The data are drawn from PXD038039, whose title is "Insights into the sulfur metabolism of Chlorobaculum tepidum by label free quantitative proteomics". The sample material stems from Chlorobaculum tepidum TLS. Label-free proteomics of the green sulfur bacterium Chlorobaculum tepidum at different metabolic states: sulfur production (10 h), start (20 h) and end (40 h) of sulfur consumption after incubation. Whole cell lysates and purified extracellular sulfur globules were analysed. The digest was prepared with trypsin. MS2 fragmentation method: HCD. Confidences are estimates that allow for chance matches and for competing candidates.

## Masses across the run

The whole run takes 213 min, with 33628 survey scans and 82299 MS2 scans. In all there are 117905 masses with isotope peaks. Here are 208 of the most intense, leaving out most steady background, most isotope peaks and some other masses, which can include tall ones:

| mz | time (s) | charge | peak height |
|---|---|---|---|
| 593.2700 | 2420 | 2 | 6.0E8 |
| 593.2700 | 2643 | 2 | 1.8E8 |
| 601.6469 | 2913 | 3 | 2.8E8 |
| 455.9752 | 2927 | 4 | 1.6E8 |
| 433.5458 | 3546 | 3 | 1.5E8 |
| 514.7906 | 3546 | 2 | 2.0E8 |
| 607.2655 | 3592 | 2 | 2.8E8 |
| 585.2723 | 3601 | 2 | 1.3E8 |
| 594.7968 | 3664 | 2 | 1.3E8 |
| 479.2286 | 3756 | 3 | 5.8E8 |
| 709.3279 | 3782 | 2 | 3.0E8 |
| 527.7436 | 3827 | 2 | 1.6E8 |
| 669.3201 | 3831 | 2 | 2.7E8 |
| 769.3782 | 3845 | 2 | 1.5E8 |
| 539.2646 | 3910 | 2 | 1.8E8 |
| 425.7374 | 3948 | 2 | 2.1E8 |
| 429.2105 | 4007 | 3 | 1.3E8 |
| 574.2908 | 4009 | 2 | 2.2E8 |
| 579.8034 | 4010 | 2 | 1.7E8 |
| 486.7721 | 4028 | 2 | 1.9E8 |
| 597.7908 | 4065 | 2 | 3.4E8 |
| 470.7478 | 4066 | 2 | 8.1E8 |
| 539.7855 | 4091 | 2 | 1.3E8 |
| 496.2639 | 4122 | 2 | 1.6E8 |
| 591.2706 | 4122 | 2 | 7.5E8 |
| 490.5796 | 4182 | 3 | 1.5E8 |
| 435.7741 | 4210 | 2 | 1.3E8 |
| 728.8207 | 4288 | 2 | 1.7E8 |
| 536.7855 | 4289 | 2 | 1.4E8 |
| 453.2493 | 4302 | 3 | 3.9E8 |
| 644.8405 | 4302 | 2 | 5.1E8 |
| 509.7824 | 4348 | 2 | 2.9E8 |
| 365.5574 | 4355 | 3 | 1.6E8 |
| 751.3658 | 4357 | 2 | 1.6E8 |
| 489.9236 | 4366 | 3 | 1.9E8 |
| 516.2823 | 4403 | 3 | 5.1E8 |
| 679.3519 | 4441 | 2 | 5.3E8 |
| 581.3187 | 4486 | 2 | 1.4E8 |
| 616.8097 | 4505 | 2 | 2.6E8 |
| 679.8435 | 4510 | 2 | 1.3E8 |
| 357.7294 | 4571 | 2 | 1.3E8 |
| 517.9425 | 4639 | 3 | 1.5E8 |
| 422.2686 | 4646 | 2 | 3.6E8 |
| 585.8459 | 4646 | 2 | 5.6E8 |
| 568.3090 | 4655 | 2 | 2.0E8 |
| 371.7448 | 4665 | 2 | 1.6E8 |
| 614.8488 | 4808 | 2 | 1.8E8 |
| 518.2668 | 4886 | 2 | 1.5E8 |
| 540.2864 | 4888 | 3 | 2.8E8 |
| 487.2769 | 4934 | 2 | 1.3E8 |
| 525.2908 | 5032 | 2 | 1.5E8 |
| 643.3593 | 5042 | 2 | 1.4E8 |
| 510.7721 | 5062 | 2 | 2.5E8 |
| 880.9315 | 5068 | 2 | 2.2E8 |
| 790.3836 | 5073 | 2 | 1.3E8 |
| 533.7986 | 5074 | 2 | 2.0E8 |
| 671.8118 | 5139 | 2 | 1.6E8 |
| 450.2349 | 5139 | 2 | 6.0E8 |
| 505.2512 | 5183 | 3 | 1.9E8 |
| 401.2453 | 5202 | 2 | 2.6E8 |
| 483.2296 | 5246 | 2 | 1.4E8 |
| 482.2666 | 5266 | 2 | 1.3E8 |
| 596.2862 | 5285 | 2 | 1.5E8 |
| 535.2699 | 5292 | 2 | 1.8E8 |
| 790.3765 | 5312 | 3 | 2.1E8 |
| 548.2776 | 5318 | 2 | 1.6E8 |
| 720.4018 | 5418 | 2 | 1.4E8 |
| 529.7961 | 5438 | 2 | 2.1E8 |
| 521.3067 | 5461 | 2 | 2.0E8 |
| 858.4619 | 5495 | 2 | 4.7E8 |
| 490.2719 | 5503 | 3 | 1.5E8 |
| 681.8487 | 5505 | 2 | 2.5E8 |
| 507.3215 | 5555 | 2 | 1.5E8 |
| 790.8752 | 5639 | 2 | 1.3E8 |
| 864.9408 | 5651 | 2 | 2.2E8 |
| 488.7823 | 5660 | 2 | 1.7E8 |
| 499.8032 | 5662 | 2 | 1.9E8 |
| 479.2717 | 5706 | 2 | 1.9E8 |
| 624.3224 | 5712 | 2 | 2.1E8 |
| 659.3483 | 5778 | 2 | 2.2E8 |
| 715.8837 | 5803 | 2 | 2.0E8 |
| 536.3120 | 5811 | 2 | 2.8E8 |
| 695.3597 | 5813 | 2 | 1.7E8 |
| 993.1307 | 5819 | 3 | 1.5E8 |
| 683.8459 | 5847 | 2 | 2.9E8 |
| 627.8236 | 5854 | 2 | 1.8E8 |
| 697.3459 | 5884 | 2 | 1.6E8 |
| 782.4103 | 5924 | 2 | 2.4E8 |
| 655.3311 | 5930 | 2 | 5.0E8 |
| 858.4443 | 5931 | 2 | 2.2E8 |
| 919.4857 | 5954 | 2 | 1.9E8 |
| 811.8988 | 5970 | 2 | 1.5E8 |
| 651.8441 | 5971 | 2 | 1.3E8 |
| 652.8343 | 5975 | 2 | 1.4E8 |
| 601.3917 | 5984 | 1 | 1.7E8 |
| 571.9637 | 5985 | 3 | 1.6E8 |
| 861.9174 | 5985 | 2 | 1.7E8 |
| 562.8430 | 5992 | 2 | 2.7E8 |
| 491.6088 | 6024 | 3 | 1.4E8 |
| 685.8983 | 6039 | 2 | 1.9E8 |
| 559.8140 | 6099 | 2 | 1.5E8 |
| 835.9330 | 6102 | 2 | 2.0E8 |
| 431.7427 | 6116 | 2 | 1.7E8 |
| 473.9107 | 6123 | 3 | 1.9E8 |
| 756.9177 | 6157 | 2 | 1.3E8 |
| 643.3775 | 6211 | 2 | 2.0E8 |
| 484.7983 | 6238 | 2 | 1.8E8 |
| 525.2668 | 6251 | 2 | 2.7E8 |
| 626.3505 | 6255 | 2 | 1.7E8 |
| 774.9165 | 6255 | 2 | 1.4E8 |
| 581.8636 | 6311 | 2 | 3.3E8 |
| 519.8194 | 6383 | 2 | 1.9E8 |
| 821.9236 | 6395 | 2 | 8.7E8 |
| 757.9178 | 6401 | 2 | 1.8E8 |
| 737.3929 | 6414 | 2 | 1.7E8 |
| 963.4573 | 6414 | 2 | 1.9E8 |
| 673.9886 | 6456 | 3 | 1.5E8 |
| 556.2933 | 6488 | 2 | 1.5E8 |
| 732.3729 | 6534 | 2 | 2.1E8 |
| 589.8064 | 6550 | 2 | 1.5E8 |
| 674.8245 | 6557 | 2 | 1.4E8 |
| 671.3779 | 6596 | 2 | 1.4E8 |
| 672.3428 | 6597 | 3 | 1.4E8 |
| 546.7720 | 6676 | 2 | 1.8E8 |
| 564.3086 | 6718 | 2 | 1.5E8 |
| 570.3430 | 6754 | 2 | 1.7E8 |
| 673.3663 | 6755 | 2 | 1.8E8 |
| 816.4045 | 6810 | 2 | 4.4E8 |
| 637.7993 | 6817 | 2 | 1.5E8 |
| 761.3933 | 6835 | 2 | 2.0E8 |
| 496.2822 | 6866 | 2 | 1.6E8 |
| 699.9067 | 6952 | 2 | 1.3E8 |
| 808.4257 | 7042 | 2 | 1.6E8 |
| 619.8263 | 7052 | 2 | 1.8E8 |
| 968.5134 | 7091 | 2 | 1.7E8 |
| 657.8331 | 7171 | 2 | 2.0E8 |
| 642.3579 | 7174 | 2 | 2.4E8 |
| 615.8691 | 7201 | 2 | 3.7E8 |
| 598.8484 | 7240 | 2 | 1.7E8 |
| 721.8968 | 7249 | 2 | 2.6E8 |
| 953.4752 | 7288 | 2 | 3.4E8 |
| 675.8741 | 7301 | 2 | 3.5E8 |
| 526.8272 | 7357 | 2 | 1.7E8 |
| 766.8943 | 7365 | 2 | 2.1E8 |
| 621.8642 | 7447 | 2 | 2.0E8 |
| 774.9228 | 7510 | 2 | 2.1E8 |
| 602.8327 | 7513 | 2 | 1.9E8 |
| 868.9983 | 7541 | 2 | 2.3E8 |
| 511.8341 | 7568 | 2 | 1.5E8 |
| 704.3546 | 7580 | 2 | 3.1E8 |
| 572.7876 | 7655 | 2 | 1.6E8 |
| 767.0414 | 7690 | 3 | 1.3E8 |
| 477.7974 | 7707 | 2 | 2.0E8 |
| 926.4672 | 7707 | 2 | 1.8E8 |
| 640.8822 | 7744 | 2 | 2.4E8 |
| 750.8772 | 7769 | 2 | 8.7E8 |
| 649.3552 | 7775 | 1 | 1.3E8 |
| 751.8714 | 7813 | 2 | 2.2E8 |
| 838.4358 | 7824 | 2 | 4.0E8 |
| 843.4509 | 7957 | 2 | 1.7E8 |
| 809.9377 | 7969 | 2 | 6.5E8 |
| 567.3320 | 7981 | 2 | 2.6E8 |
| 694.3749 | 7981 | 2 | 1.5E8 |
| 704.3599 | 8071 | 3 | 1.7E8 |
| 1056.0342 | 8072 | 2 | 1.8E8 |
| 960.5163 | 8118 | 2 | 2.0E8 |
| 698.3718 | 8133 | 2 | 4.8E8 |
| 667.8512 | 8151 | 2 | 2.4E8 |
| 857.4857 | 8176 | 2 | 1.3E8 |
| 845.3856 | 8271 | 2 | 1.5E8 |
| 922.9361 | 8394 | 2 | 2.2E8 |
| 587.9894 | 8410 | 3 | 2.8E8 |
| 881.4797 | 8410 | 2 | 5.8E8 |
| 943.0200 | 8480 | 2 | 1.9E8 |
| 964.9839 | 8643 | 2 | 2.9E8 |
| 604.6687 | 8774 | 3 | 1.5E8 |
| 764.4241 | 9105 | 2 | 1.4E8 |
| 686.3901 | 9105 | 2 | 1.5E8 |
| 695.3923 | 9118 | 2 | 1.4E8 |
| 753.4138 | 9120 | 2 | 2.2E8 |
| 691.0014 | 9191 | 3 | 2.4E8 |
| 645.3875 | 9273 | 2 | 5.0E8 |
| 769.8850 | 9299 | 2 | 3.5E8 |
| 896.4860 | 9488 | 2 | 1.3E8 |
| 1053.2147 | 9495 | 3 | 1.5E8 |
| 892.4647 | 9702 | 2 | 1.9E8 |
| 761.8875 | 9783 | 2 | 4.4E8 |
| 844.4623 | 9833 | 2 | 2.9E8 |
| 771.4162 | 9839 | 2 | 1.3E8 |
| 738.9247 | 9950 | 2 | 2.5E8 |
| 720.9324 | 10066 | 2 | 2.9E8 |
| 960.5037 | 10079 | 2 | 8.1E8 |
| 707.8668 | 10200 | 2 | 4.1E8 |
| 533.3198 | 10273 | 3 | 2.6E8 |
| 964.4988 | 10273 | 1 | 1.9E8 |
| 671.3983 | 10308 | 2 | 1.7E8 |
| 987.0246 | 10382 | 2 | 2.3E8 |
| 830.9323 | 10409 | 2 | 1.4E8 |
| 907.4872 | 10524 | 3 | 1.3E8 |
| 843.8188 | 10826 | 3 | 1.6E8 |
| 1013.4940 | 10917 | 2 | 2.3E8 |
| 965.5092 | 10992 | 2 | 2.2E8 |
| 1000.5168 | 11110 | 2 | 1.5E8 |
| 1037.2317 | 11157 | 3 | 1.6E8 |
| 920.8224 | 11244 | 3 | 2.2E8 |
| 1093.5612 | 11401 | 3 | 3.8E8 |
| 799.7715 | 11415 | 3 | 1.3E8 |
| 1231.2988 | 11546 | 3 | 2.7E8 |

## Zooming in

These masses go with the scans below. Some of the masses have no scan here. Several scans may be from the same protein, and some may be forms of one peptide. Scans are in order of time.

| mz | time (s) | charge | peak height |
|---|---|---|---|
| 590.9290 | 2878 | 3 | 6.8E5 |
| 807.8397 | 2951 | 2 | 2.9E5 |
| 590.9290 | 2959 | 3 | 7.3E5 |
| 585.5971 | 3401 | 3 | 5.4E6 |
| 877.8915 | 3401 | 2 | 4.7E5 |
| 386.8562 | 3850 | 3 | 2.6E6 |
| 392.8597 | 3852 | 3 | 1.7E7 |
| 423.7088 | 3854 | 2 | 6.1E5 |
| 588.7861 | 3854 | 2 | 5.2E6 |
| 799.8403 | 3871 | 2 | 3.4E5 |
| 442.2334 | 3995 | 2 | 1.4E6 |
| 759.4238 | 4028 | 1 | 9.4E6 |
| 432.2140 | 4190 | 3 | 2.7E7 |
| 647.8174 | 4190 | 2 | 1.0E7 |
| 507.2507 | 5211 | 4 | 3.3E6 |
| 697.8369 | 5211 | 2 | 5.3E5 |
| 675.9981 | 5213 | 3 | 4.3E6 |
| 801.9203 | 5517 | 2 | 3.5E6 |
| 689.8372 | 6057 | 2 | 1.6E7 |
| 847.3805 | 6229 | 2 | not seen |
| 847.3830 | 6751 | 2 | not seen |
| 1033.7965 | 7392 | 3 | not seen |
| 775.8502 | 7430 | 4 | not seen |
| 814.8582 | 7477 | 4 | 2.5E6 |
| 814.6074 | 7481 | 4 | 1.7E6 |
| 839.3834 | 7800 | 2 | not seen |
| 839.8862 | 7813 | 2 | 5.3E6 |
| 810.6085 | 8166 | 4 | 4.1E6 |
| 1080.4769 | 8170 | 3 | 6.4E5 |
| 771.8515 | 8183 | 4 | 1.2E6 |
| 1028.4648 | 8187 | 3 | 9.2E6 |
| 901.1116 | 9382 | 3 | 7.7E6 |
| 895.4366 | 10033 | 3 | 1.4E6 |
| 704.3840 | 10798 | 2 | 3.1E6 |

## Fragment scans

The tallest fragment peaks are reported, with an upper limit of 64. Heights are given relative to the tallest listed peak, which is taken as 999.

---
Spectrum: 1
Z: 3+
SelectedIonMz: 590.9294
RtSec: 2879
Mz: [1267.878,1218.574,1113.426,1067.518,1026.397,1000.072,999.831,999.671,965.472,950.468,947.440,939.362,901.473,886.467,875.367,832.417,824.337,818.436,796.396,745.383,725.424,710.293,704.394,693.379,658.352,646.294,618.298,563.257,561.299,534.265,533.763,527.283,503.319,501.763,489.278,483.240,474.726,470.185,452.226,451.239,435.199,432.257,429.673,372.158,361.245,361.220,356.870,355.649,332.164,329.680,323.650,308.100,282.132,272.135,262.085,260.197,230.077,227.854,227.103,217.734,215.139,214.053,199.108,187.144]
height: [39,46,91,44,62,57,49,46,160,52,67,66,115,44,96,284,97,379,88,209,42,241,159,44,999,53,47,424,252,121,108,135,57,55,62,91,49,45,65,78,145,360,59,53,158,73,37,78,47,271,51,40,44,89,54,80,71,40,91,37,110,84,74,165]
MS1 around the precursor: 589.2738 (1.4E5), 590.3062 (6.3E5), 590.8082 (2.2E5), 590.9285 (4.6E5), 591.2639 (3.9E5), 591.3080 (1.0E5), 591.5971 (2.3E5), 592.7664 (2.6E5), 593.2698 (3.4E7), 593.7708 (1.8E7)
Explained peaks:
y3	361.220
y4	432.257
y5	561.299
y6	658.352
y6^2+	329.680
y7	745.383
y8	832.417
y9	947.440
b2	272.135
b3	435.199
b4	563.257
b4^2+	282.132
b5	710.293
b5^2+	355.649
b6	824.337
b7	939.362
b7^2+	470.185
b8	1026.397
b9	1113.426
b5-CH4SO	646.294
b7-CH4SO	875.367
int PE-CO	199.108
int PE	227.103
int ND	230.077
int M[+15.9949]N	262.085
Best hit: RDYQM[+15.9949]NDSSPEASVR, confident
From: Sel1 repeat family protein (CT0958, Q8KDT6)

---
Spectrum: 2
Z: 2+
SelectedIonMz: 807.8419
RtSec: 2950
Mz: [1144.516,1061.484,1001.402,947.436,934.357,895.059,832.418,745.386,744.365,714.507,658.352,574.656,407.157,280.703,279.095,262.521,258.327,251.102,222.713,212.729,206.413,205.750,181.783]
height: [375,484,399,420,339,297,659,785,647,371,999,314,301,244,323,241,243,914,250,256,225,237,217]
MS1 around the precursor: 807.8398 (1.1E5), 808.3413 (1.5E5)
Against scan 1, this peptide measures about 156.10 Da lighter. Recurring here: scan 1's y6, y7, y8 and y9. Moved by the same mass: scan 1's b3 to 279.095 (b2 here), b4 to 407.157 (b3 here).
Explained peaks:
y6	658.352
y7	745.386
y8	832.418
y9	947.436
y10	1061.484
b2	279.095
b3	407.157
y11-CH4SO	1144.516
a2	251.102
Best hit: DYQM[+15.9949]NDSSPEASVR, confident
From: Sel1 repeat family protein (CT0958, Q8KDT6)

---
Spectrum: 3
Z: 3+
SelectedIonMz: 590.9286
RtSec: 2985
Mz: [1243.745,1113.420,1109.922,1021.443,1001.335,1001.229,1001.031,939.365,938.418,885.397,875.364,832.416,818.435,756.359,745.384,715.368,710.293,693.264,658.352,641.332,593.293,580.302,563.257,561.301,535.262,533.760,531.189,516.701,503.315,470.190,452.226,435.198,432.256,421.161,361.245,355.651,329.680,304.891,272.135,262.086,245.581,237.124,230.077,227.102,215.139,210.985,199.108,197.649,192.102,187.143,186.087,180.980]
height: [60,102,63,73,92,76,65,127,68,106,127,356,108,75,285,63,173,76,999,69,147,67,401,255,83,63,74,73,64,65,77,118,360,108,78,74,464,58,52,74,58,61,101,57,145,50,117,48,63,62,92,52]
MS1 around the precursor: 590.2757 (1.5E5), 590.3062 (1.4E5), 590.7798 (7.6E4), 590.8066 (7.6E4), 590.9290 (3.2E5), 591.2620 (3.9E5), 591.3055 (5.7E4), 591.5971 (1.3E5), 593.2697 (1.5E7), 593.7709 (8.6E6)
The same precursor as scan 1, but 2 min later. Recurring here: scan 1's b7^2+, b9, y4, y5, y6, y6^2+, y7 and y8.
Explained peaks:
y4	432.256
y5	561.301
y6	658.352
y6^2+	329.680
y7	745.384
y8	832.416
b2	272.135
b3	435.198
b4	563.257
b5	710.293
b5^2+	355.651
b7	939.365
b7^2+	470.190
b9	1113.420
b5-NH3	693.264
b7-CH4SO	875.364
a4	535.262
int PE-CO	199.108
int PE	227.102
int ND	230.077
int M[+15.9949]N	262.086
Best hit: RDYQM[+15.9949]NDSSPEASVR, confident
From: Sel1 repeat family protein (CT0958, Q8KDT6)

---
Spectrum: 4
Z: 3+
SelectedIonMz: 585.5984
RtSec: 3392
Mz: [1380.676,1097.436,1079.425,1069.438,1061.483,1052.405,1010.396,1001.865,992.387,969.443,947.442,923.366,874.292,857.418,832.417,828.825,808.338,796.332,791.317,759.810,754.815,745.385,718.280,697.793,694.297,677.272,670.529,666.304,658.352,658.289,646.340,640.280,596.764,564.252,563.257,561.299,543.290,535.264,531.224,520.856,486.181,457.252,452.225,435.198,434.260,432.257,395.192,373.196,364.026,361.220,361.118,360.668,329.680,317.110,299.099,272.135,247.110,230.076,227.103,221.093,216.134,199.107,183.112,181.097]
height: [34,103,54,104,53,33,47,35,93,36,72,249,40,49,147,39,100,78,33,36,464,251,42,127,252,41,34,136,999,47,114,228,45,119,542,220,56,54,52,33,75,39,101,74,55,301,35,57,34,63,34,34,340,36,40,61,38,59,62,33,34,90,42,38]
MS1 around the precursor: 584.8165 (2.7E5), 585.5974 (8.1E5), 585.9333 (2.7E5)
Against scan 3, this peptide measures about 15.99 Da lighter. Recurring here: scan 3's b3, b4, y4, y5, y6, y6^2+, y7 and y8. Moved by the same mass: scan 3's b5 to 694.297, b7 to 923.366, b9 to 1097.436.
Explained peaks:
y3	361.220
y4	432.257
y5	561.299
y6	658.352
y6^2+	329.680
y7	745.385
y7^2+	373.196
y8	832.417
y9	947.442
y10	1061.483
y11^2+	596.764
b2	272.135
b3	435.198
b4	563.257
b5	694.297
b6	808.338
b7	923.366
b8	1010.396
b9	1097.436
y5-H2O	543.290
b5-NH3	677.272
b6-NH3	791.317
b8-H2O	992.387
b9-H2O	1079.425
a4	535.264
a5	666.304
a9	1069.438
int PE-CO	199.107
int PE	227.103
int ND	230.076
int NDS-H2O	299.099
int NDS	317.110
int MND	361.118
Best hit: RDYQMNDSSPEASVR, confident
From: Sel1 repeat family protein (CT0958, Q8KDT6)

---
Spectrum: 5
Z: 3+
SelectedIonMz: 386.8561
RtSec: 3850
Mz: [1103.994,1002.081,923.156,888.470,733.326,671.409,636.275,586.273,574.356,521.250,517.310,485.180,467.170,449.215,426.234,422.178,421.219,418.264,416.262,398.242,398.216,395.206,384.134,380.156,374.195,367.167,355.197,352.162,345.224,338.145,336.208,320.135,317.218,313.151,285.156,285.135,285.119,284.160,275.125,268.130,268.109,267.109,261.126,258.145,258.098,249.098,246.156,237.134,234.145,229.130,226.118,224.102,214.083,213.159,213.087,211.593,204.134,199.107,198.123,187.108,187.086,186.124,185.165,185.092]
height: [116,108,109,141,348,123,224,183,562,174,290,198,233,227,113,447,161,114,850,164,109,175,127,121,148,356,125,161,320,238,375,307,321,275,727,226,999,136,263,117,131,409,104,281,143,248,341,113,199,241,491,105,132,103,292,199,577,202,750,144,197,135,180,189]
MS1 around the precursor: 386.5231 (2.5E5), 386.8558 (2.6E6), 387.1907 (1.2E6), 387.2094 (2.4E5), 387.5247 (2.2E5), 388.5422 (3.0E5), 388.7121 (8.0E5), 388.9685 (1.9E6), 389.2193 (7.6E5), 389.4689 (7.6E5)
Explained peaks:
y2	285.119
y3	422.178
y3^2+	211.593
y4	521.250
y4^2+	261.126
y5	636.275
y6	733.326
y6^2+	367.167
b3	214.083
b4	313.151
b5	426.234
y2-H2O	267.109
a4	285.156
a5	398.242
int DVH	352.162
int VHH	374.195
int PDVH	449.215
int PDVHH	586.273
Best hit: S[-18.0106]GSVLPDVHHE, tentative; SGS[-18.0106]VLPDVHHE, tentative
The peaks do not settle the modification site.
From: Sel1 repeat family protein (CT0958, Q8KDT6)

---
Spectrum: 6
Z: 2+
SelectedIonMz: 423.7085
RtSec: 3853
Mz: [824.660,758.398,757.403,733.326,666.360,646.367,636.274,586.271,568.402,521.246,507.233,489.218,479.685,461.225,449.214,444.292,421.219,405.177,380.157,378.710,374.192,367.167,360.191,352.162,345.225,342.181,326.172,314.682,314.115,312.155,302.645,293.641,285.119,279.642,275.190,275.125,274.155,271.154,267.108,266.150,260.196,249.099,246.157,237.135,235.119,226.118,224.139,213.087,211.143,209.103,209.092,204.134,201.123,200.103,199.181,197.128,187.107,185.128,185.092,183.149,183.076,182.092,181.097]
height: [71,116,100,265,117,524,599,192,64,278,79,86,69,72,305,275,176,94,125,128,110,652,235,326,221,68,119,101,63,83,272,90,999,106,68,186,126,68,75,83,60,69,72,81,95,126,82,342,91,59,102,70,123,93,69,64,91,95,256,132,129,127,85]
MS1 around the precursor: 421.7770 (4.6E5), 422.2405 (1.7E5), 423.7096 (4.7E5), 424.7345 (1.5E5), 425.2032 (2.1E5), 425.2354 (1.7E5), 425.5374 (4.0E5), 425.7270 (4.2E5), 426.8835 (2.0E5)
Explained peaks:
y2	285.119
y4	521.246
y5	636.274
y6	733.326
y6^2+	367.167
b2	211.143
b3	326.172
y2-H2O	267.108
a2	183.149
int PDV	312.155
int DVH	352.162
int VHH	374.192
int PDVH	449.214
int DVHH	489.218
int PDVHH	586.271
Best hit: LPDVHHE, fairly confident
From: Sel1 repeat family protein (CT0958, Q8KDT6)

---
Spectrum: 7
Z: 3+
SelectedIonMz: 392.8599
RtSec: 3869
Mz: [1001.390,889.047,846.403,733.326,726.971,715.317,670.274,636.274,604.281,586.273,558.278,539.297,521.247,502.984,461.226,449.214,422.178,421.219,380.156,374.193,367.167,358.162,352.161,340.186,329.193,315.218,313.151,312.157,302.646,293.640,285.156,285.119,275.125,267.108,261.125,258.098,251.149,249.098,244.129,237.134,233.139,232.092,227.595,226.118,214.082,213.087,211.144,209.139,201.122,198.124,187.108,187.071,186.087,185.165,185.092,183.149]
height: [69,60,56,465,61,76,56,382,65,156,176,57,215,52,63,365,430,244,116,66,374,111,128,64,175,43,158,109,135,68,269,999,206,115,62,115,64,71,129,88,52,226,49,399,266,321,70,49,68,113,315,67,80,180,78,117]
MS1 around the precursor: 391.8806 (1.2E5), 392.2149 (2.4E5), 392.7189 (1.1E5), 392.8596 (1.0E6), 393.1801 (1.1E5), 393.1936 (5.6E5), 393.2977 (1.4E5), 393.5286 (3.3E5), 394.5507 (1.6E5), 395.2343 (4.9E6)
Relative to scan 6, this peptide measures about 330.16 Da heavier. Shared peaks include that scan's y2, y4, y5, y6 and y6^2+.
Explained peaks:
y2	285.119
y3	422.178
y4	521.247
y4^2+	261.125
y5	636.274
y6	733.326
y6^2+	367.167
y7	846.403
b3	232.092
y2-H2O	267.108
y6-H2O	715.317
y6-H2O^2+	358.162
b3-H2O	214.082
b4-H2O	313.151
int LP-CO	183.149
int PD-CO	185.092
int SV	187.108
int VH-CO	209.139
int LP	211.144
int PD	213.087
int GSV-H2O	226.118
int VH	237.134
int GSV	244.129
int HH	275.125
int PDV	312.157
int DVH	352.161
int VHH	374.193
int PDVH	449.214
int PDVHH	586.273
Best hit: SGSVLPDVHHE, confident
From: Sel1 repeat family protein (CT0958, Q8KDT6)

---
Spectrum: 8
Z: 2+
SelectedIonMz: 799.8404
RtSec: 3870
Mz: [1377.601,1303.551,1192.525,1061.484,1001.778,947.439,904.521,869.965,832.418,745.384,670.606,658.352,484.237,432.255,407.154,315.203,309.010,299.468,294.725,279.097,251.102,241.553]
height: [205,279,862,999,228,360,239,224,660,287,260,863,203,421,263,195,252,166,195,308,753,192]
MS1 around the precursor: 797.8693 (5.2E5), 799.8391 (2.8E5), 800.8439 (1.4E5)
Against scan 2, this peptide measures about 16.00 Da lighter. Shared peaks include scan 2's b2, b3, y6, y7, y8, y9 and y10.
Explained peaks:
y4	432.255
y6	658.352
y7	745.384
y8	832.418
y9	947.439
y10	1061.484
y11	1192.525
b2	279.097
b3	407.154
y12-NH3	1303.551
a2	251.102
int PEASV	484.237
Best hit: DYQMNDSSPEASVR, confident
From: Sel1 repeat family protein (CT0958, Q8KDT6)

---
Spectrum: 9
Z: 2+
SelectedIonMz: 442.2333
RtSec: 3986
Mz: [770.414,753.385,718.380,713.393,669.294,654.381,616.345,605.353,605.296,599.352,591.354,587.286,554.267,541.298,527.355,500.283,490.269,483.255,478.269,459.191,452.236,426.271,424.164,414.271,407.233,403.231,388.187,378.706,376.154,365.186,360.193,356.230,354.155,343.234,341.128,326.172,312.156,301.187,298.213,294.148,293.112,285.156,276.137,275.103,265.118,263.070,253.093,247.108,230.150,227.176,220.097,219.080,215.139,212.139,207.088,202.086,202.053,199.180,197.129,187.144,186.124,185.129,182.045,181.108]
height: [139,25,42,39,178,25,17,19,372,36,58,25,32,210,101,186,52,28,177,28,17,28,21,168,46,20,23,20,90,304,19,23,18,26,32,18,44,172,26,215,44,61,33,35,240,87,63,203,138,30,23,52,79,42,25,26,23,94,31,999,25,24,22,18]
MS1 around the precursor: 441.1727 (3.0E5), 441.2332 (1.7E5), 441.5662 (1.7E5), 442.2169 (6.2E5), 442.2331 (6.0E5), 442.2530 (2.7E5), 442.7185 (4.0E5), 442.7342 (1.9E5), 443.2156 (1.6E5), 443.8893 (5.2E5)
Explained peaks:
y2	294.148
y3	365.186
y4	478.269
y5	591.354
b2	293.112
y2-CH4SO	230.150
y2-H2O	276.137
y3-CH4SO	301.187
y4-CH4SO	414.271
y5-CH4SO	527.355
b2-H2O	275.103
b3-H2O	388.187
a2	265.118
Best hit: EYLIAM[+15.9949]K, confident
From: Sel1 repeat family protein (CT0958, Q8KDT6)

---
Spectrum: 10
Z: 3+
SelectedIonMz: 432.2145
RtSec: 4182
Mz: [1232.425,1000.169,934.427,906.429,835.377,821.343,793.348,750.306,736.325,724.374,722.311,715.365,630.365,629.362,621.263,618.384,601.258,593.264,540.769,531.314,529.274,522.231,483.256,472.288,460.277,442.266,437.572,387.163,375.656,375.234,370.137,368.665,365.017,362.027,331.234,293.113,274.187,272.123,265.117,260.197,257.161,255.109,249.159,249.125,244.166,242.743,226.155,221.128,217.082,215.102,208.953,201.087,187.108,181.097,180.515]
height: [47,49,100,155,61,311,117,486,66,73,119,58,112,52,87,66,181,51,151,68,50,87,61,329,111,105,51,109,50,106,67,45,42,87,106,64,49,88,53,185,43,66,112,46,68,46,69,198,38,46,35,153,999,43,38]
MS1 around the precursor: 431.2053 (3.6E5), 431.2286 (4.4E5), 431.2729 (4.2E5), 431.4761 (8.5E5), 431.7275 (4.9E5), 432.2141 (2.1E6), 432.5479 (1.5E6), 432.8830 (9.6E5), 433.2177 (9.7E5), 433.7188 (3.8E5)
Explained peaks:
y2	260.197
y3	331.234
y4	460.277
y5	531.314
y8^2+	483.256
y9^2+	540.769
b2	215.102
b5	601.258
y4-H2O	442.266
a2	187.108
int AEA	272.123
int DRD	387.163
Best hit: DVDRDYAEALK, confident
From: Sel1 repeat family protein (CT0958, Q8KDT6)

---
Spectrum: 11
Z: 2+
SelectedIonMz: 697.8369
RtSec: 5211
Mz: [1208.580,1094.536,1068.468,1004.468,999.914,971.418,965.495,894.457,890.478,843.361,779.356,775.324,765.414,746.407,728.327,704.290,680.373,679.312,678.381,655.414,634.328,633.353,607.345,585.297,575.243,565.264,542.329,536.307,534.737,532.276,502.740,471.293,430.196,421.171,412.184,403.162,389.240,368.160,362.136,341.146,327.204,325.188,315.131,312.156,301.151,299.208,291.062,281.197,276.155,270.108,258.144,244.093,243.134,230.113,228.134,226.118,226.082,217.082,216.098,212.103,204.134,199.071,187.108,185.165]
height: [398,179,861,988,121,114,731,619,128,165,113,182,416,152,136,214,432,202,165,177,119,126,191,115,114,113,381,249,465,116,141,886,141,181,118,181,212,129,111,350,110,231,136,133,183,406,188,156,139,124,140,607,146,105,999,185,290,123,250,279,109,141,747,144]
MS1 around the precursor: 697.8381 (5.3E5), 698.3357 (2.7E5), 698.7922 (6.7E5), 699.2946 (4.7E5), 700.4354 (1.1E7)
Explained peaks:
y5	565.264
y6	728.327
y7	843.361
y8	971.418
y9	1068.468
y9^2+	534.737
b3	228.134
b4	327.204
y7-CH4SO	779.356
y9-CH4SO	1004.468
y9-CH4SO^2+	502.740
a4	299.208
Best hit: GLGVPQDYAEAM[+15.9949]K, fairly confident
From: Sel1 repeat family protein (CT0958, Q8KDT6)
Likely interfering peptide: SVNEAESAAFLEK/2 at m/z 697.84, with b2 187.108, y2 276.155, b3 301.151, y3 389.240, b4 430.196, y4 536.307, y5 607.345, y6 678.381, y7 765.414, y8 894.457, y9 965.495, y10 1094.536, y11 1208.580

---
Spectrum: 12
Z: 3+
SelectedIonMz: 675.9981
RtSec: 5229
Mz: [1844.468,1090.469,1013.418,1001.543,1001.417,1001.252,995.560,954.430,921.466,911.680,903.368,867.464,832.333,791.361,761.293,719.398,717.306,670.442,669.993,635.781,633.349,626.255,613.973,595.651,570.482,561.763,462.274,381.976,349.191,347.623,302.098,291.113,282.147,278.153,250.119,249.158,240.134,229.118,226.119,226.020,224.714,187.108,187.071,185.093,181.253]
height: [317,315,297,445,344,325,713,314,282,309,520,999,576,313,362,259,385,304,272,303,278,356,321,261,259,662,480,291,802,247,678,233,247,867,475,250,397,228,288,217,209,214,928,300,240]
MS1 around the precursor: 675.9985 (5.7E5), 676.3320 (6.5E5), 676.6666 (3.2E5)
Explained peaks:
y2	278.153
y3	349.191
y4	462.274
y7	867.464
y8	995.560
y11^2+	633.349
y16^3+	613.973
b2	187.071
b3	302.098
b7	761.293
b8	832.333
b9	903.368
b10-H2O	1013.418
b12-H2O^2+	635.781
b13-H2O^2+	717.306
parent-H2O^3+	669.993
Best hit: DADTDKDAAQKEYLIAMK, confident
From: Sel1 repeat family protein (CT0958, Q8KDT6)

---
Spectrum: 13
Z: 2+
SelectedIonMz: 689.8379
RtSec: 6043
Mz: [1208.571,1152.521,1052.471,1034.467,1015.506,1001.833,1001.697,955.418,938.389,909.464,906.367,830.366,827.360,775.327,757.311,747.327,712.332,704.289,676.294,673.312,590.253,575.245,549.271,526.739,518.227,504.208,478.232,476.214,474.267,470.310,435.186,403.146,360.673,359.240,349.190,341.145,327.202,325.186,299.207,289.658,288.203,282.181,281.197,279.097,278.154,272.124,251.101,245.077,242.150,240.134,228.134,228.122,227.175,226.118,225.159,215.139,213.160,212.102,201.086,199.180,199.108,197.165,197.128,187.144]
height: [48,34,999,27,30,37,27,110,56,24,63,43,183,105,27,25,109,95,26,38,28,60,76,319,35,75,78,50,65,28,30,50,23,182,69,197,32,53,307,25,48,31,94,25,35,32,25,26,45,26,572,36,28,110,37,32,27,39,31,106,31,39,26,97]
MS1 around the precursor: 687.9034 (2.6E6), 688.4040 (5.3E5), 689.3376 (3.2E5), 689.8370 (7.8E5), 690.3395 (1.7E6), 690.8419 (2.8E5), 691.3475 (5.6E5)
Compared with scan 11, this peptide measures about 16.00 Da lighter. The peaks in common include scan 11's b3 and b4. Moved by the same mass: scan 11's y5 to 549.271, y6 to 712.332, y7 to 827.360, y8 to 955.418, y9 to 1052.471.
Explained peaks:
y2	278.154
y3	349.190
y4	478.232
y5	549.271
y6	712.332
y7	827.360
y8	955.418
y9	1052.471
y9^2+	526.739
y11	1208.571
b3	228.134
b4	327.202
y8-NH3	938.389
y9-H2O	1034.467
y9-NH3^2+	518.227
a4	299.207
int VP	197.128
int AE	201.086
int PQ	226.118
int DY-CO	251.101
int AEA	272.124
int DY	279.097
int VPQ	325.186
int PQD	341.145
int YAEA	435.186
int PQDY	504.208
int PQDYA	575.245
int PQDYAE	704.289
Best hit: GLGVPQDYAEAMK, confident
From: Sel1 repeat family protein (CT0958, Q8KDT6)

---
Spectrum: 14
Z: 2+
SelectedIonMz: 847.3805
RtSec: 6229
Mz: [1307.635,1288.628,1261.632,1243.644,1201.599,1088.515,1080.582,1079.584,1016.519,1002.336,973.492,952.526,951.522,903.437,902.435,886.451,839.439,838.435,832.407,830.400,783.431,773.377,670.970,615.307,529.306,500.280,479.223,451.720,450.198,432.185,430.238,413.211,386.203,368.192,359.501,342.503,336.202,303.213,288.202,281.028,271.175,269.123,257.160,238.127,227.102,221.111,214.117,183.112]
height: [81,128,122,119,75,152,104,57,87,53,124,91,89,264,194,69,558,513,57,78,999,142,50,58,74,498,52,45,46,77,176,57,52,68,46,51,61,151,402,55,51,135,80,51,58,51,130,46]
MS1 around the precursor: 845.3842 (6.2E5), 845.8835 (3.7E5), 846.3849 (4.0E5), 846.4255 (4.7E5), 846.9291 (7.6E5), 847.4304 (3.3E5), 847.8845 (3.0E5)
Explained peaks:
y7	902.435
y7^2+	451.720
y8	973.492
y2-H2O	257.160
Best hit: GNDAAEYAIGFM[+15.9949]YQK, tentative
From: Sel1 repeat family protein (CT0958, Q8KDT6), if the peptide is right
Likely interfering peptide: VGGATYQIPM[+15.9949]EVPASR/2 at m/z 846.42, with b3 214.117, b5 386.203, y4 430.238, y5 529.306

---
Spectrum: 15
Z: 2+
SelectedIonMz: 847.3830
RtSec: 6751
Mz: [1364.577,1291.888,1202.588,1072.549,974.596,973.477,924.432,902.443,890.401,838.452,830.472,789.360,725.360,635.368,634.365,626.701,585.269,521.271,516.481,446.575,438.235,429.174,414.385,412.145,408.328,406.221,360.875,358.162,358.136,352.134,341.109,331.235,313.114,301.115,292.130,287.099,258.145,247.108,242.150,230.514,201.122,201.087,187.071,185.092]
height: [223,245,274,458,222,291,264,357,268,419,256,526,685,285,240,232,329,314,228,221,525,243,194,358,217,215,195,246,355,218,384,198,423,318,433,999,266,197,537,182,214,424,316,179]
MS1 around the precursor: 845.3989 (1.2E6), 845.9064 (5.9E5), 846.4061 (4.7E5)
Explained peaks:
y3	438.235
y4	585.269
y6	789.360
y7	902.443
y8	973.477
b3	287.099
b4	358.136
b5	429.174
y2-NH3	258.145
y4-CH4SO	521.271
y6-CH4SO	725.360
y9-CH4SO	1072.549
b4-NH3	341.109
b5-NH3	412.145
int AIG	242.150
int NDA	301.115
int GFM[+15.9949]	352.134
Best hit: GNDAAEYAIGFM[+15.9949]YQK, confident
From: Sel1 repeat family protein (CT0958, Q8KDT6)

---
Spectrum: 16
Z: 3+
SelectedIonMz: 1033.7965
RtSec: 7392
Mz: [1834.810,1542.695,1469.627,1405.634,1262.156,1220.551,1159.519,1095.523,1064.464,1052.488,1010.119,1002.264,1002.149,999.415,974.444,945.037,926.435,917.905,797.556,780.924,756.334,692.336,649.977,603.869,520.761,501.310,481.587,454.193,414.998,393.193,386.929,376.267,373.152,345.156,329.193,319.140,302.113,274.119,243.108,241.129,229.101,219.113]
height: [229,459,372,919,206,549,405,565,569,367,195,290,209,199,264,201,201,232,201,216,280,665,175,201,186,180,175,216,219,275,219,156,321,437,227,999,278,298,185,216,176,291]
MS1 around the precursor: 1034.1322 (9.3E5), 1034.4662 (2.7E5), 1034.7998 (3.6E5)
Explained peaks:
y3	393.193
y6	756.334
y8	999.415
y13	1469.627
b3	319.140
y3-CH4SO	329.193
y6-CH4SO	692.336
y9-CH4SO	1064.464
y11-CH4SO	1220.551
y13-CH4SO	1405.634
y14-CH4SO	1542.695
y16-CH4SO	1834.810
b3-NH3	302.113
b4-NH3	373.152
int GQG	243.108
Best hit: GNFAAEDNIGVLYEHGQGVEQDYAEAM[+15.9949]R, tentative
From: Sel1 repeat family protein (CT0958, Q8KDT6), if the peptide is right

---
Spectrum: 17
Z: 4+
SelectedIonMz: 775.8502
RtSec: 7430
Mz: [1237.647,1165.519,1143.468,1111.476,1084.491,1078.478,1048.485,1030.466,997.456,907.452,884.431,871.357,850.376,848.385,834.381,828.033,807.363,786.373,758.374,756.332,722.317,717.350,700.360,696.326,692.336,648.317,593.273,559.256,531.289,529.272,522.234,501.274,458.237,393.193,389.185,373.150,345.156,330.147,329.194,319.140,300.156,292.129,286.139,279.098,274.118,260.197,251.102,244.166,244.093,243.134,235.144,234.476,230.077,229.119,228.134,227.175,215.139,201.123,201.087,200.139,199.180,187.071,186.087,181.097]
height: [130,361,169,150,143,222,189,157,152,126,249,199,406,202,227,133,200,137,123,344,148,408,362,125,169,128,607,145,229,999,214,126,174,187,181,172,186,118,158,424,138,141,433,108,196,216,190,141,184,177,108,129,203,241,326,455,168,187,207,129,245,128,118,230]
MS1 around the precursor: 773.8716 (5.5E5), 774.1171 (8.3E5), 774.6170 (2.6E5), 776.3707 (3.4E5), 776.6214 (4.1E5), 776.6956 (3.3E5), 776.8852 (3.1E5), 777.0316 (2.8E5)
Explained peaks:
y3	393.193
y4	522.234
y5	593.273
y6	756.332
y7	871.357
y19^2+	1084.491
b3	319.140
y3-CH4SO	329.194
y4-CH4SO	458.237
y5-CH4SO	529.272
y6-CH4SO	692.336
y17-H2O^2+	997.456
b4-NH3	373.150
b15-NH3^2+	807.363
Best hit: GNFAAEDNIGVLYEHGQGVEQDYAEAM[+15.9949]R via the M+1 peak, fairly confident
From: Sel1 repeat family protein (CT0958, Q8KDT6)

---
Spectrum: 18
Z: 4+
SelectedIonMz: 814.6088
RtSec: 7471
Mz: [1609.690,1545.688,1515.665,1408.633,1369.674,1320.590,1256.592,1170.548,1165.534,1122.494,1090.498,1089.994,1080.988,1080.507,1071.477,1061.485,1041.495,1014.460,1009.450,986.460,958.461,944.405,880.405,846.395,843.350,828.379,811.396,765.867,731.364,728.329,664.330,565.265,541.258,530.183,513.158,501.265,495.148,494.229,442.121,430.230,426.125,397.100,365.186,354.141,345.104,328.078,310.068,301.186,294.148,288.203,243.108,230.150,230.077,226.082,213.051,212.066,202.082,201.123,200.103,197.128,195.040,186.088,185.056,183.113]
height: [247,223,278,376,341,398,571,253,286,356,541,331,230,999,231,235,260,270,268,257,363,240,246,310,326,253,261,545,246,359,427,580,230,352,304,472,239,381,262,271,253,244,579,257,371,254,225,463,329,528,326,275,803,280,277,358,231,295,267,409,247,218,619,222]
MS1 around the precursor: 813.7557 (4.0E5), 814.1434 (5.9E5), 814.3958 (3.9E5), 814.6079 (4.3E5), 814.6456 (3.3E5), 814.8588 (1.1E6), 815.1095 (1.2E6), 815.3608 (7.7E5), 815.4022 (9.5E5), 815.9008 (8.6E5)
Explained peaks:
y2	294.148
y3	365.186
y4	494.229
y5	565.265
y6	728.329
y7	843.350
y8	944.405
y14	1609.690
y26^3+	1009.450
b2	230.077
b3	345.104
b5	530.183
y2-CH4SO	230.150
y3-CH4SO	301.186
y4-CH4SO	430.230
y5-CH4SO	501.265
y6-CH4SO	664.330
y8-CH4SO	880.405
y11-CH4SO	1165.534
y13-CH4SO	1408.633
y14-CH4SO	1545.688
b2-H2O	212.066
b2-NH3	213.051
b3-NH3	328.078
b4-NH3	442.121
b5-NH3	513.158
a2	202.082
Best hit: DNDNAQNQIGYLYHHGWGVETDYAEAM[+15.9949]K, fairly confident
From: Sel1 repeat family protein (CT0958, Q8KDT6)

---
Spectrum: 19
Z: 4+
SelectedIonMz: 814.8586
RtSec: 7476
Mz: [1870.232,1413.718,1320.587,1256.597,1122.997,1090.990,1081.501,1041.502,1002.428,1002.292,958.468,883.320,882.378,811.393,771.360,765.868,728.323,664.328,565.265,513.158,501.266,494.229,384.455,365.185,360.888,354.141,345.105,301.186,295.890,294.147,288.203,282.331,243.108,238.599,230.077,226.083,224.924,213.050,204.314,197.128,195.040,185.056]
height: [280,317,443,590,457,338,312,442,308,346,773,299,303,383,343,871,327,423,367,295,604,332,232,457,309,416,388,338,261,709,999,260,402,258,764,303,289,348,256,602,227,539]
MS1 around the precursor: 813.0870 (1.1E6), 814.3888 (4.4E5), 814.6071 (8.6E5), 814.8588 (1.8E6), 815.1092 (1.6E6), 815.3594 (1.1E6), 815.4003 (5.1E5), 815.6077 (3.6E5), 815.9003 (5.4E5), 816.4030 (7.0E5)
Explained peaks:
y2	294.147
y3	365.185
y4	494.229
y5	565.265
y6	728.323
b2	230.077
b3	345.105
y3-CH4SO	301.186
y5-CH4SO	501.266
y6-CH4SO	664.328
b2-NH3	213.050
b5-NH3	513.158
b8-NH3	883.320
Best hit: DNDNAQNQIGYLYHHGWGVETDYAEAM[+15.9949]K via the M+1 peak, fairly confident
From: Sel1 repeat family protein (CT0958, Q8KDT6)

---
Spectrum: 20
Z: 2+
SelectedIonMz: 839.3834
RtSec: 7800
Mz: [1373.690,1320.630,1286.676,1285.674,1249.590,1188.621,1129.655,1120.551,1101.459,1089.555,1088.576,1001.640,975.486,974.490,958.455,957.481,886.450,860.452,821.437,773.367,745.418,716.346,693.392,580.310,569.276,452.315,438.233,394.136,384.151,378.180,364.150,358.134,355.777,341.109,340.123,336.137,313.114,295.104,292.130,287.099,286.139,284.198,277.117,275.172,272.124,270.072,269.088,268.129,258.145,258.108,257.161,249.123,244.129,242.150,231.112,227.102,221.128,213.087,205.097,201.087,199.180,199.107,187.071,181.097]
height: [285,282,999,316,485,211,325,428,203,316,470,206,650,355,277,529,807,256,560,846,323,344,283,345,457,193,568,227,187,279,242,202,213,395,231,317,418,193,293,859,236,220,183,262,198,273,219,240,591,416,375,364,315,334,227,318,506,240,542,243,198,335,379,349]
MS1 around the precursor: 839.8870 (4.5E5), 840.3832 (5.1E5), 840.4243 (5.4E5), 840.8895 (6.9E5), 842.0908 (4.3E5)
Compared with scan 15, this peptide measures about 16.00 Da lighter. Recurring here: that scan's b3, b4 and y3. Shifted by that mass: that scan's y4 to 569.276, y6 to 773.367, y7 to 886.450, y8 to 957.481.
Explained peaks:
y2	275.172
y3	438.233
y4	569.276
y5	716.346
y6	773.367
y7	886.450
y8	957.481
y9	1120.551
y10	1249.590
y11	1320.630
b3	287.099
b4	358.134
y2-H2O	257.161
y2-NH3	258.145
b3-H2O	269.088
b3-NH3	270.072
b4-H2O	340.123
b4-NH3	341.109
int AIG	242.150
int DAA	258.108
int AAE	272.124
int GFM	336.137
int AEY	364.150
Best hit: GNDAAEYAIGFMYQK, confident
From: Sel1 repeat family protein (CT0958, Q8KDT6)
Likely interfering peptide: FGVSPTINDELSAGLR/2 at m/z 838.44, with b2 205.097, y7 745.418, y8 860.452, y9 974.490, y11 1188.621, y12 1285.674

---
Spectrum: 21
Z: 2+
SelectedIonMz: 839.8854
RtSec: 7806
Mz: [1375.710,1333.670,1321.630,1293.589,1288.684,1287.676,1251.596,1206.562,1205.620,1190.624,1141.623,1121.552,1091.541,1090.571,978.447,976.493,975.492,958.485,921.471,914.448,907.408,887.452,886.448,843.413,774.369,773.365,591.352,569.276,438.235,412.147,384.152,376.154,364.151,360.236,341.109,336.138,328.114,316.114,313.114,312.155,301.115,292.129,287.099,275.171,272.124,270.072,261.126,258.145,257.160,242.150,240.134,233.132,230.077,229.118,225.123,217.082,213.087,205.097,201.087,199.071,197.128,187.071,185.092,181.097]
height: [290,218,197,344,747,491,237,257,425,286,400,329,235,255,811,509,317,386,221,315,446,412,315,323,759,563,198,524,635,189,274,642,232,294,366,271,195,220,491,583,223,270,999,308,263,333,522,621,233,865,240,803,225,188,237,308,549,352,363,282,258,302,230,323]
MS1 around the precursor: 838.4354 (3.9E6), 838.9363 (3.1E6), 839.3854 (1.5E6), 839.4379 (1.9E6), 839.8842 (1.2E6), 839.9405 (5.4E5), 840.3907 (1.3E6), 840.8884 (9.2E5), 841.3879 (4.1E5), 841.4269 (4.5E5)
Explained peaks:
y2	275.171
y3	438.235
y4	569.276
y6	773.365
y7	886.448
b3	287.099
y2-H2O	257.160
y2-NH3	258.145
b3-NH3	270.072
b4-NH3	341.109
b5-NH3	412.147
y6 iso1	774.369
y7 iso1	887.452
Best hit: GNDAAEYAIGFMYQK via the M+1 peak, fairly confident
From: Sel1 repeat family protein (CT0958, Q8KDT6)

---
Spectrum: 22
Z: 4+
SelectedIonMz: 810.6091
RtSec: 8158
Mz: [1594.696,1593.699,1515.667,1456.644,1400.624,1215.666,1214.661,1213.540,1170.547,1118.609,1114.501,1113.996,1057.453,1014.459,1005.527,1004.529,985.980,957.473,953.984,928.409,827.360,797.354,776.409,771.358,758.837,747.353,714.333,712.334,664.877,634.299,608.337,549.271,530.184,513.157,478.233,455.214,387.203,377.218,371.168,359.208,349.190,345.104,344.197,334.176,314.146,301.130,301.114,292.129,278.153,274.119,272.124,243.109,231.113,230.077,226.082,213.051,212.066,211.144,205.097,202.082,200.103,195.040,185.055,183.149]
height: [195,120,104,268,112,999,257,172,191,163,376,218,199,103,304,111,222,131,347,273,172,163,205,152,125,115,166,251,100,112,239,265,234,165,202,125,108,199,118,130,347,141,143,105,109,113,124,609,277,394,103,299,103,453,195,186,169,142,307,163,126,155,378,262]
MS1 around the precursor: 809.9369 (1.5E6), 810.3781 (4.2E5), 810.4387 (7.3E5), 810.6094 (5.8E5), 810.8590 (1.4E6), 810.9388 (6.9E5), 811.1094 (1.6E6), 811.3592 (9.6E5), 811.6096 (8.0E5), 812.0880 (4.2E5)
Relative to scan 18, this peptide measures about 16.00 Da lighter. Recurring here: that scan's b2, b3 and b5. Shifted by that mass: scan 18's y2 to 278.153, y3 to 349.190, y4 to 478.233, y5 to 549.271, y6 to 712.334.
Explained peaks:
y2	278.153
y3	349.190
y4	478.233
y5	549.271
y6	712.334
y7	827.360
y8	928.409
y9	1057.453
y11	1213.540
y13	1456.644
y14	1593.699
y14^2+	797.354
y19^2+	1113.996
y20^2+	1170.547
b2	230.077
b3	345.104
b5	530.184
b2-H2O	212.066
b2-NH3	213.051
b5-NH3	513.157
a2	202.082
int AEA	272.124
int DNA	301.114
int GWG	301.130
int NAQ	314.146
int IGY	334.176
int QNQ	371.168
y19^2+ iso1	1114.501
y14 iso1	1594.696
Best hit: DNDNAQNQIGYLYHHGWGVETDYAEAMK, confident
From: Sel1 repeat family protein (CT0958, Q8KDT6)

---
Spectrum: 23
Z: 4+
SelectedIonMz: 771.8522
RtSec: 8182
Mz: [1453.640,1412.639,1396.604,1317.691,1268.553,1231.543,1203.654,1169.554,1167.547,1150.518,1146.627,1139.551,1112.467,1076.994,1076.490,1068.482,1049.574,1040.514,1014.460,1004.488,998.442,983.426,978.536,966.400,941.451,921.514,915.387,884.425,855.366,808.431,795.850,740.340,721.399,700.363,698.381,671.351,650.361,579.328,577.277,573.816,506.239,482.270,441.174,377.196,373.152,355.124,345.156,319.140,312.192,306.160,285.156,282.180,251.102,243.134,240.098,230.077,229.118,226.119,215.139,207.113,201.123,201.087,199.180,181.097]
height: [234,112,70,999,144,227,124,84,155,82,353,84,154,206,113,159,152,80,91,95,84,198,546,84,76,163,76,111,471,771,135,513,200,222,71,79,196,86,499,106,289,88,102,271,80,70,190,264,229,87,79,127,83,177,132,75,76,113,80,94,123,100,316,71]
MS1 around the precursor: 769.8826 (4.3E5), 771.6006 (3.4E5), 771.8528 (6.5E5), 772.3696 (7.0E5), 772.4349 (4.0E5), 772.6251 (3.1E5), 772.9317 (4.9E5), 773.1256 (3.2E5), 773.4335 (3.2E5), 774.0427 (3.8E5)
Explained peaks:
y2	306.160
y3	377.196
y4	506.239
y5	577.277
y6	740.340
y7	855.366
y8	983.426
y9	1112.467
y11	1268.553
y12	1396.604
y13	1453.640
y14^2+	795.850
y17^2+	998.442
y19^2+	1076.490
b3	319.140
y8-NH3	966.400
b4-NH3	373.152
b9-NH3	915.387
int NIG	285.156
y19^2+ iso1	1076.994
Best hit: GNFAAEDNIGVLYEHGQGVEQDYAEAMR via the M+1 peak, confident
From: Sel1 repeat family protein (CT0958, Q8KDT6)

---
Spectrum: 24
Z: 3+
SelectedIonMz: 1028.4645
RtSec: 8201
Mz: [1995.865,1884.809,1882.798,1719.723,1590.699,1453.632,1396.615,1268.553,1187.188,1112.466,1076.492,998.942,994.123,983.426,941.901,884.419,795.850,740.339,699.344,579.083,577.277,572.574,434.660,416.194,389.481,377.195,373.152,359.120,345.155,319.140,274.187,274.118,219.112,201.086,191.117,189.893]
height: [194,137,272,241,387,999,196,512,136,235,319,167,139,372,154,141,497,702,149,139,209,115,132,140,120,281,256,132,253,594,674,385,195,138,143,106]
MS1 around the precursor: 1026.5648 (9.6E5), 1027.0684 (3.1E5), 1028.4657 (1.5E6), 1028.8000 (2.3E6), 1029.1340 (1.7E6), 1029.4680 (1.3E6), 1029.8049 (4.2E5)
Explained peaks:
y3	377.195
y5	577.277
y6	740.339
y8	983.426
y9	1112.466
y11	1268.553
y12	1396.615
y13	1453.632
y14	1590.699
y14^2+	795.850
y15	1719.723
y16	1882.798
y16^2+	941.901
y17	1995.865
y19^2+	1076.492
b3	319.140
b4-NH3	373.152
int FA-CO	191.117
int AE	201.086
int FA	219.112
int EDN	359.120
Best hit: GNFAAEDNIGVLYEHGQGVEQDYAEAMR, confident
From: Sel1 repeat family protein (CT0958, Q8KDT6)

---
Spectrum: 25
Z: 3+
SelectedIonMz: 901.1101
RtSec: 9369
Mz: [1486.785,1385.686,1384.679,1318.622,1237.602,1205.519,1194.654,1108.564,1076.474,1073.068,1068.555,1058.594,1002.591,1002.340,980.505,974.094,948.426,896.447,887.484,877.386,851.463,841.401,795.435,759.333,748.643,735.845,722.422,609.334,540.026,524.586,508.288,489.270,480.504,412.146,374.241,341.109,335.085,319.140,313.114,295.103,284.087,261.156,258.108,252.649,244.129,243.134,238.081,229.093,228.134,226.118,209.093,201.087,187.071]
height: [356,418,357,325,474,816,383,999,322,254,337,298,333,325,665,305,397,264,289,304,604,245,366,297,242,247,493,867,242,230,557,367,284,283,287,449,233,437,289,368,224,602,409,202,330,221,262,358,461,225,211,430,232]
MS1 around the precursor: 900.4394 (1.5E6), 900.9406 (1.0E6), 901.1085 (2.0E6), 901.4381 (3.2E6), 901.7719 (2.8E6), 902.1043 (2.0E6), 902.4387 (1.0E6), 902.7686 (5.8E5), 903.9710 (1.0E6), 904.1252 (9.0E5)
Explained peaks:
y2	261.156
y3	374.241
y4	489.270
y8	887.484
y11	1194.654
b3	229.093
y2-NH3	244.129
b4-NH3	341.109
b5-NH3	412.146
Best hit: GNGEAELNIGNFYQHGLGVELDLNK, fairly confident
From: Sel1 repeat family protein (CT0958, Q8KDT6)
Likely interfering peptide: LGNEHYYAQELFEQEELTGYLR/3 at m/z 901.43, with y4 508.288, y5 609.334, y6 722.422, y7 851.463, b7 877.386, b8 948.426, y8 980.505, y9 1108.564, b10 1205.519, y10 1237.602, y11 1384.679

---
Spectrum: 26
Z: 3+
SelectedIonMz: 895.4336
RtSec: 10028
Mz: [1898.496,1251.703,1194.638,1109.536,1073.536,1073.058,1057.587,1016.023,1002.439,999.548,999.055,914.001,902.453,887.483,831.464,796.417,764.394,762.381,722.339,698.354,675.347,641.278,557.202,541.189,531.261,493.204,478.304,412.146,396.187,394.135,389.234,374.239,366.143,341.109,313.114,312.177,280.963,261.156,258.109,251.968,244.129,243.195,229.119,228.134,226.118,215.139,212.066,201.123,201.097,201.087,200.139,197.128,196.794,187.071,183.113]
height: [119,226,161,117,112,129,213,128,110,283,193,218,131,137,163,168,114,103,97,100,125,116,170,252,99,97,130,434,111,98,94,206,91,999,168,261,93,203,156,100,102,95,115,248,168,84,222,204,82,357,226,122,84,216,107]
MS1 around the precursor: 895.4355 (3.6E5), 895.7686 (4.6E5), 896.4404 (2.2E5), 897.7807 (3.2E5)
Explained peaks:
y2	261.156
y3	374.239
y8	887.483
y10	1057.587
y11	1194.638
y16^2+	902.453
y18^2+	1016.023
b3	212.066
b4	341.109
b5	412.146
b6	541.189
y2-NH3	244.129
b5-H2O	394.135
a4	313.114
int GLG	228.134
int GEA	258.109
Best hit: GN[-17.0265]GEAELNIGNFYQHGLGVELDLNK, tentative
From: Sel1 repeat family protein (CT0958, Q8KDT6), if the peptide is right

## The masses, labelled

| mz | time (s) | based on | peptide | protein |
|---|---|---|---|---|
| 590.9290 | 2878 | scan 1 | RDYQM[+15.9949]NDSSPEASVR | Sel1 repeat family protein (Q8KDT6) |
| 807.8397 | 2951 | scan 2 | DYQM[+15.9949]NDSSPEASVR | Sel1 repeat family protein (Q8KDT6) |
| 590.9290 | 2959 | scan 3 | RDYQM[+15.9949]NDSSPEASVR | Sel1 repeat family protein (Q8KDT6) |
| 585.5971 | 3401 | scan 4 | RDYQMNDSSPEASVR | Sel1 repeat family protein (Q8KDT6) |
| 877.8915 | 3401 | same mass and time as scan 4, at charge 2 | RDYQMNDSSPEASVR | Sel1 repeat family protein (Q8KDT6) |
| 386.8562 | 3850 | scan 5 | S[-18.0106]GSVLPDVHHE (site uncertain) | Sel1 repeat family protein (Q8KDT6) |
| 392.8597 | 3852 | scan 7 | SGSVLPDVHHE | Sel1 repeat family protein (Q8KDT6) |
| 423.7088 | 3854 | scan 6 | LPDVHHE | Sel1 repeat family protein (Q8KDT6) |
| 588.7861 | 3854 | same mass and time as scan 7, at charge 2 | SGSVLPDVHHE | Sel1 repeat family protein (Q8KDT6) |
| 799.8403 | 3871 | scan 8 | DYQMNDSSPEASVR | Sel1 repeat family protein (Q8KDT6) |
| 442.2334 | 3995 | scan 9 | EYLIAM[+15.9949]K | Sel1 repeat family protein (Q8KDT6) |
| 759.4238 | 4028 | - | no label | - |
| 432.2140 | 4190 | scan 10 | DVDRDYAEALK | Sel1 repeat family protein (Q8KDT6) |
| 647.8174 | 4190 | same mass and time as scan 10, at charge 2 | DVDRDYAEALK | Sel1 repeat family protein (Q8KDT6) |
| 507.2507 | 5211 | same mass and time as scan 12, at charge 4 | DADTDKDAAQKEYLIAMK | Sel1 repeat family protein (Q8KDT6) |
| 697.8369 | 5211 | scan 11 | GLGVPQDYAEAM[+15.9949]K | Sel1 repeat family protein (Q8KDT6) |
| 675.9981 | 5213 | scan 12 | DADTDKDAAQKEYLIAMK | Sel1 repeat family protein (Q8KDT6) |
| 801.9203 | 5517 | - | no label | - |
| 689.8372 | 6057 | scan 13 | GLGVPQDYAEAMK | Sel1 repeat family protein (Q8KDT6) |
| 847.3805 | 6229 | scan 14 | GNDAAEYAIGFM[+15.9949]YQK (uncertain) | Sel1 repeat family protein (Q8KDT6), if the peptide is right |
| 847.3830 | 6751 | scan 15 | GNDAAEYAIGFM[+15.9949]YQK | Sel1 repeat family protein (Q8KDT6) |
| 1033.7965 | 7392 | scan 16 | GNFAAEDNIGVLYEHGQGVEQDYAEAM[+15.9949]R (uncertain) | Sel1 repeat family protein (Q8KDT6), if the peptide is right |
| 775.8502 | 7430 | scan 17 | GNFAAEDNIGVLYEHGQGVEQDYAEAM[+15.9949]R via the M+1 peak | Sel1 repeat family protein (Q8KDT6) |
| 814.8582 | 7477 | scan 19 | DNDNAQNQIGYLYHHGWGVETDYAEAM[+15.9949]K via the M+1 peak | Sel1 repeat family protein (Q8KDT6) |
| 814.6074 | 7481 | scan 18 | DNDNAQNQIGYLYHHGWGVETDYAEAM[+15.9949]K | Sel1 repeat family protein (Q8KDT6) |
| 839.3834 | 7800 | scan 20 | GNDAAEYAIGFMYQK | Sel1 repeat family protein (Q8KDT6) |
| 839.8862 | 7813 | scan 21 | GNDAAEYAIGFMYQK via the M+1 peak | Sel1 repeat family protein (Q8KDT6) |
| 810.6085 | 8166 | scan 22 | DNDNAQNQIGYLYHHGWGVETDYAEAMK | Sel1 repeat family protein (Q8KDT6) |
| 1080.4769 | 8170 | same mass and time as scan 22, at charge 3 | DNDNAQNQIGYLYHHGWGVETDYAEAMK | Sel1 repeat family protein (Q8KDT6) |
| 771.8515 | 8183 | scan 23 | GNFAAEDNIGVLYEHGQGVEQDYAEAMR via the M+1 peak | Sel1 repeat family protein (Q8KDT6) |
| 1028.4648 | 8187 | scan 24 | GNFAAEDNIGVLYEHGQGVEQDYAEAMR | Sel1 repeat family protein (Q8KDT6) |
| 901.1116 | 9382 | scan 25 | GNGEAELNIGNFYQHGLGVELDLNK | Sel1 repeat family protein (Q8KDT6) |
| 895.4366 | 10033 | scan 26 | GN[-17.0265]GEAELNIGNFYQHGLGVELDLNK (only a guess) | Sel1 repeat family protein (Q8KDT6), if the peptide is right |
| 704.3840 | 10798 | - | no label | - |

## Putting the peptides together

- Scans 1, 2, 3, 4, 5, 6, 7, 8, 9, 10, 11, 12, 13, 15, 17, 18, 19, 20, 21, 22, 23, 24 and 25: 12 peptides of Sel1 repeat family protein (CT0958, Q8KDT6). These scans cover residues 23-37, 39-56, 62-72, 81-108, 117-144, 153-180, 189-213 and 238-248 of its 248 residues. Scans 14, 16 and 26 may belong here too.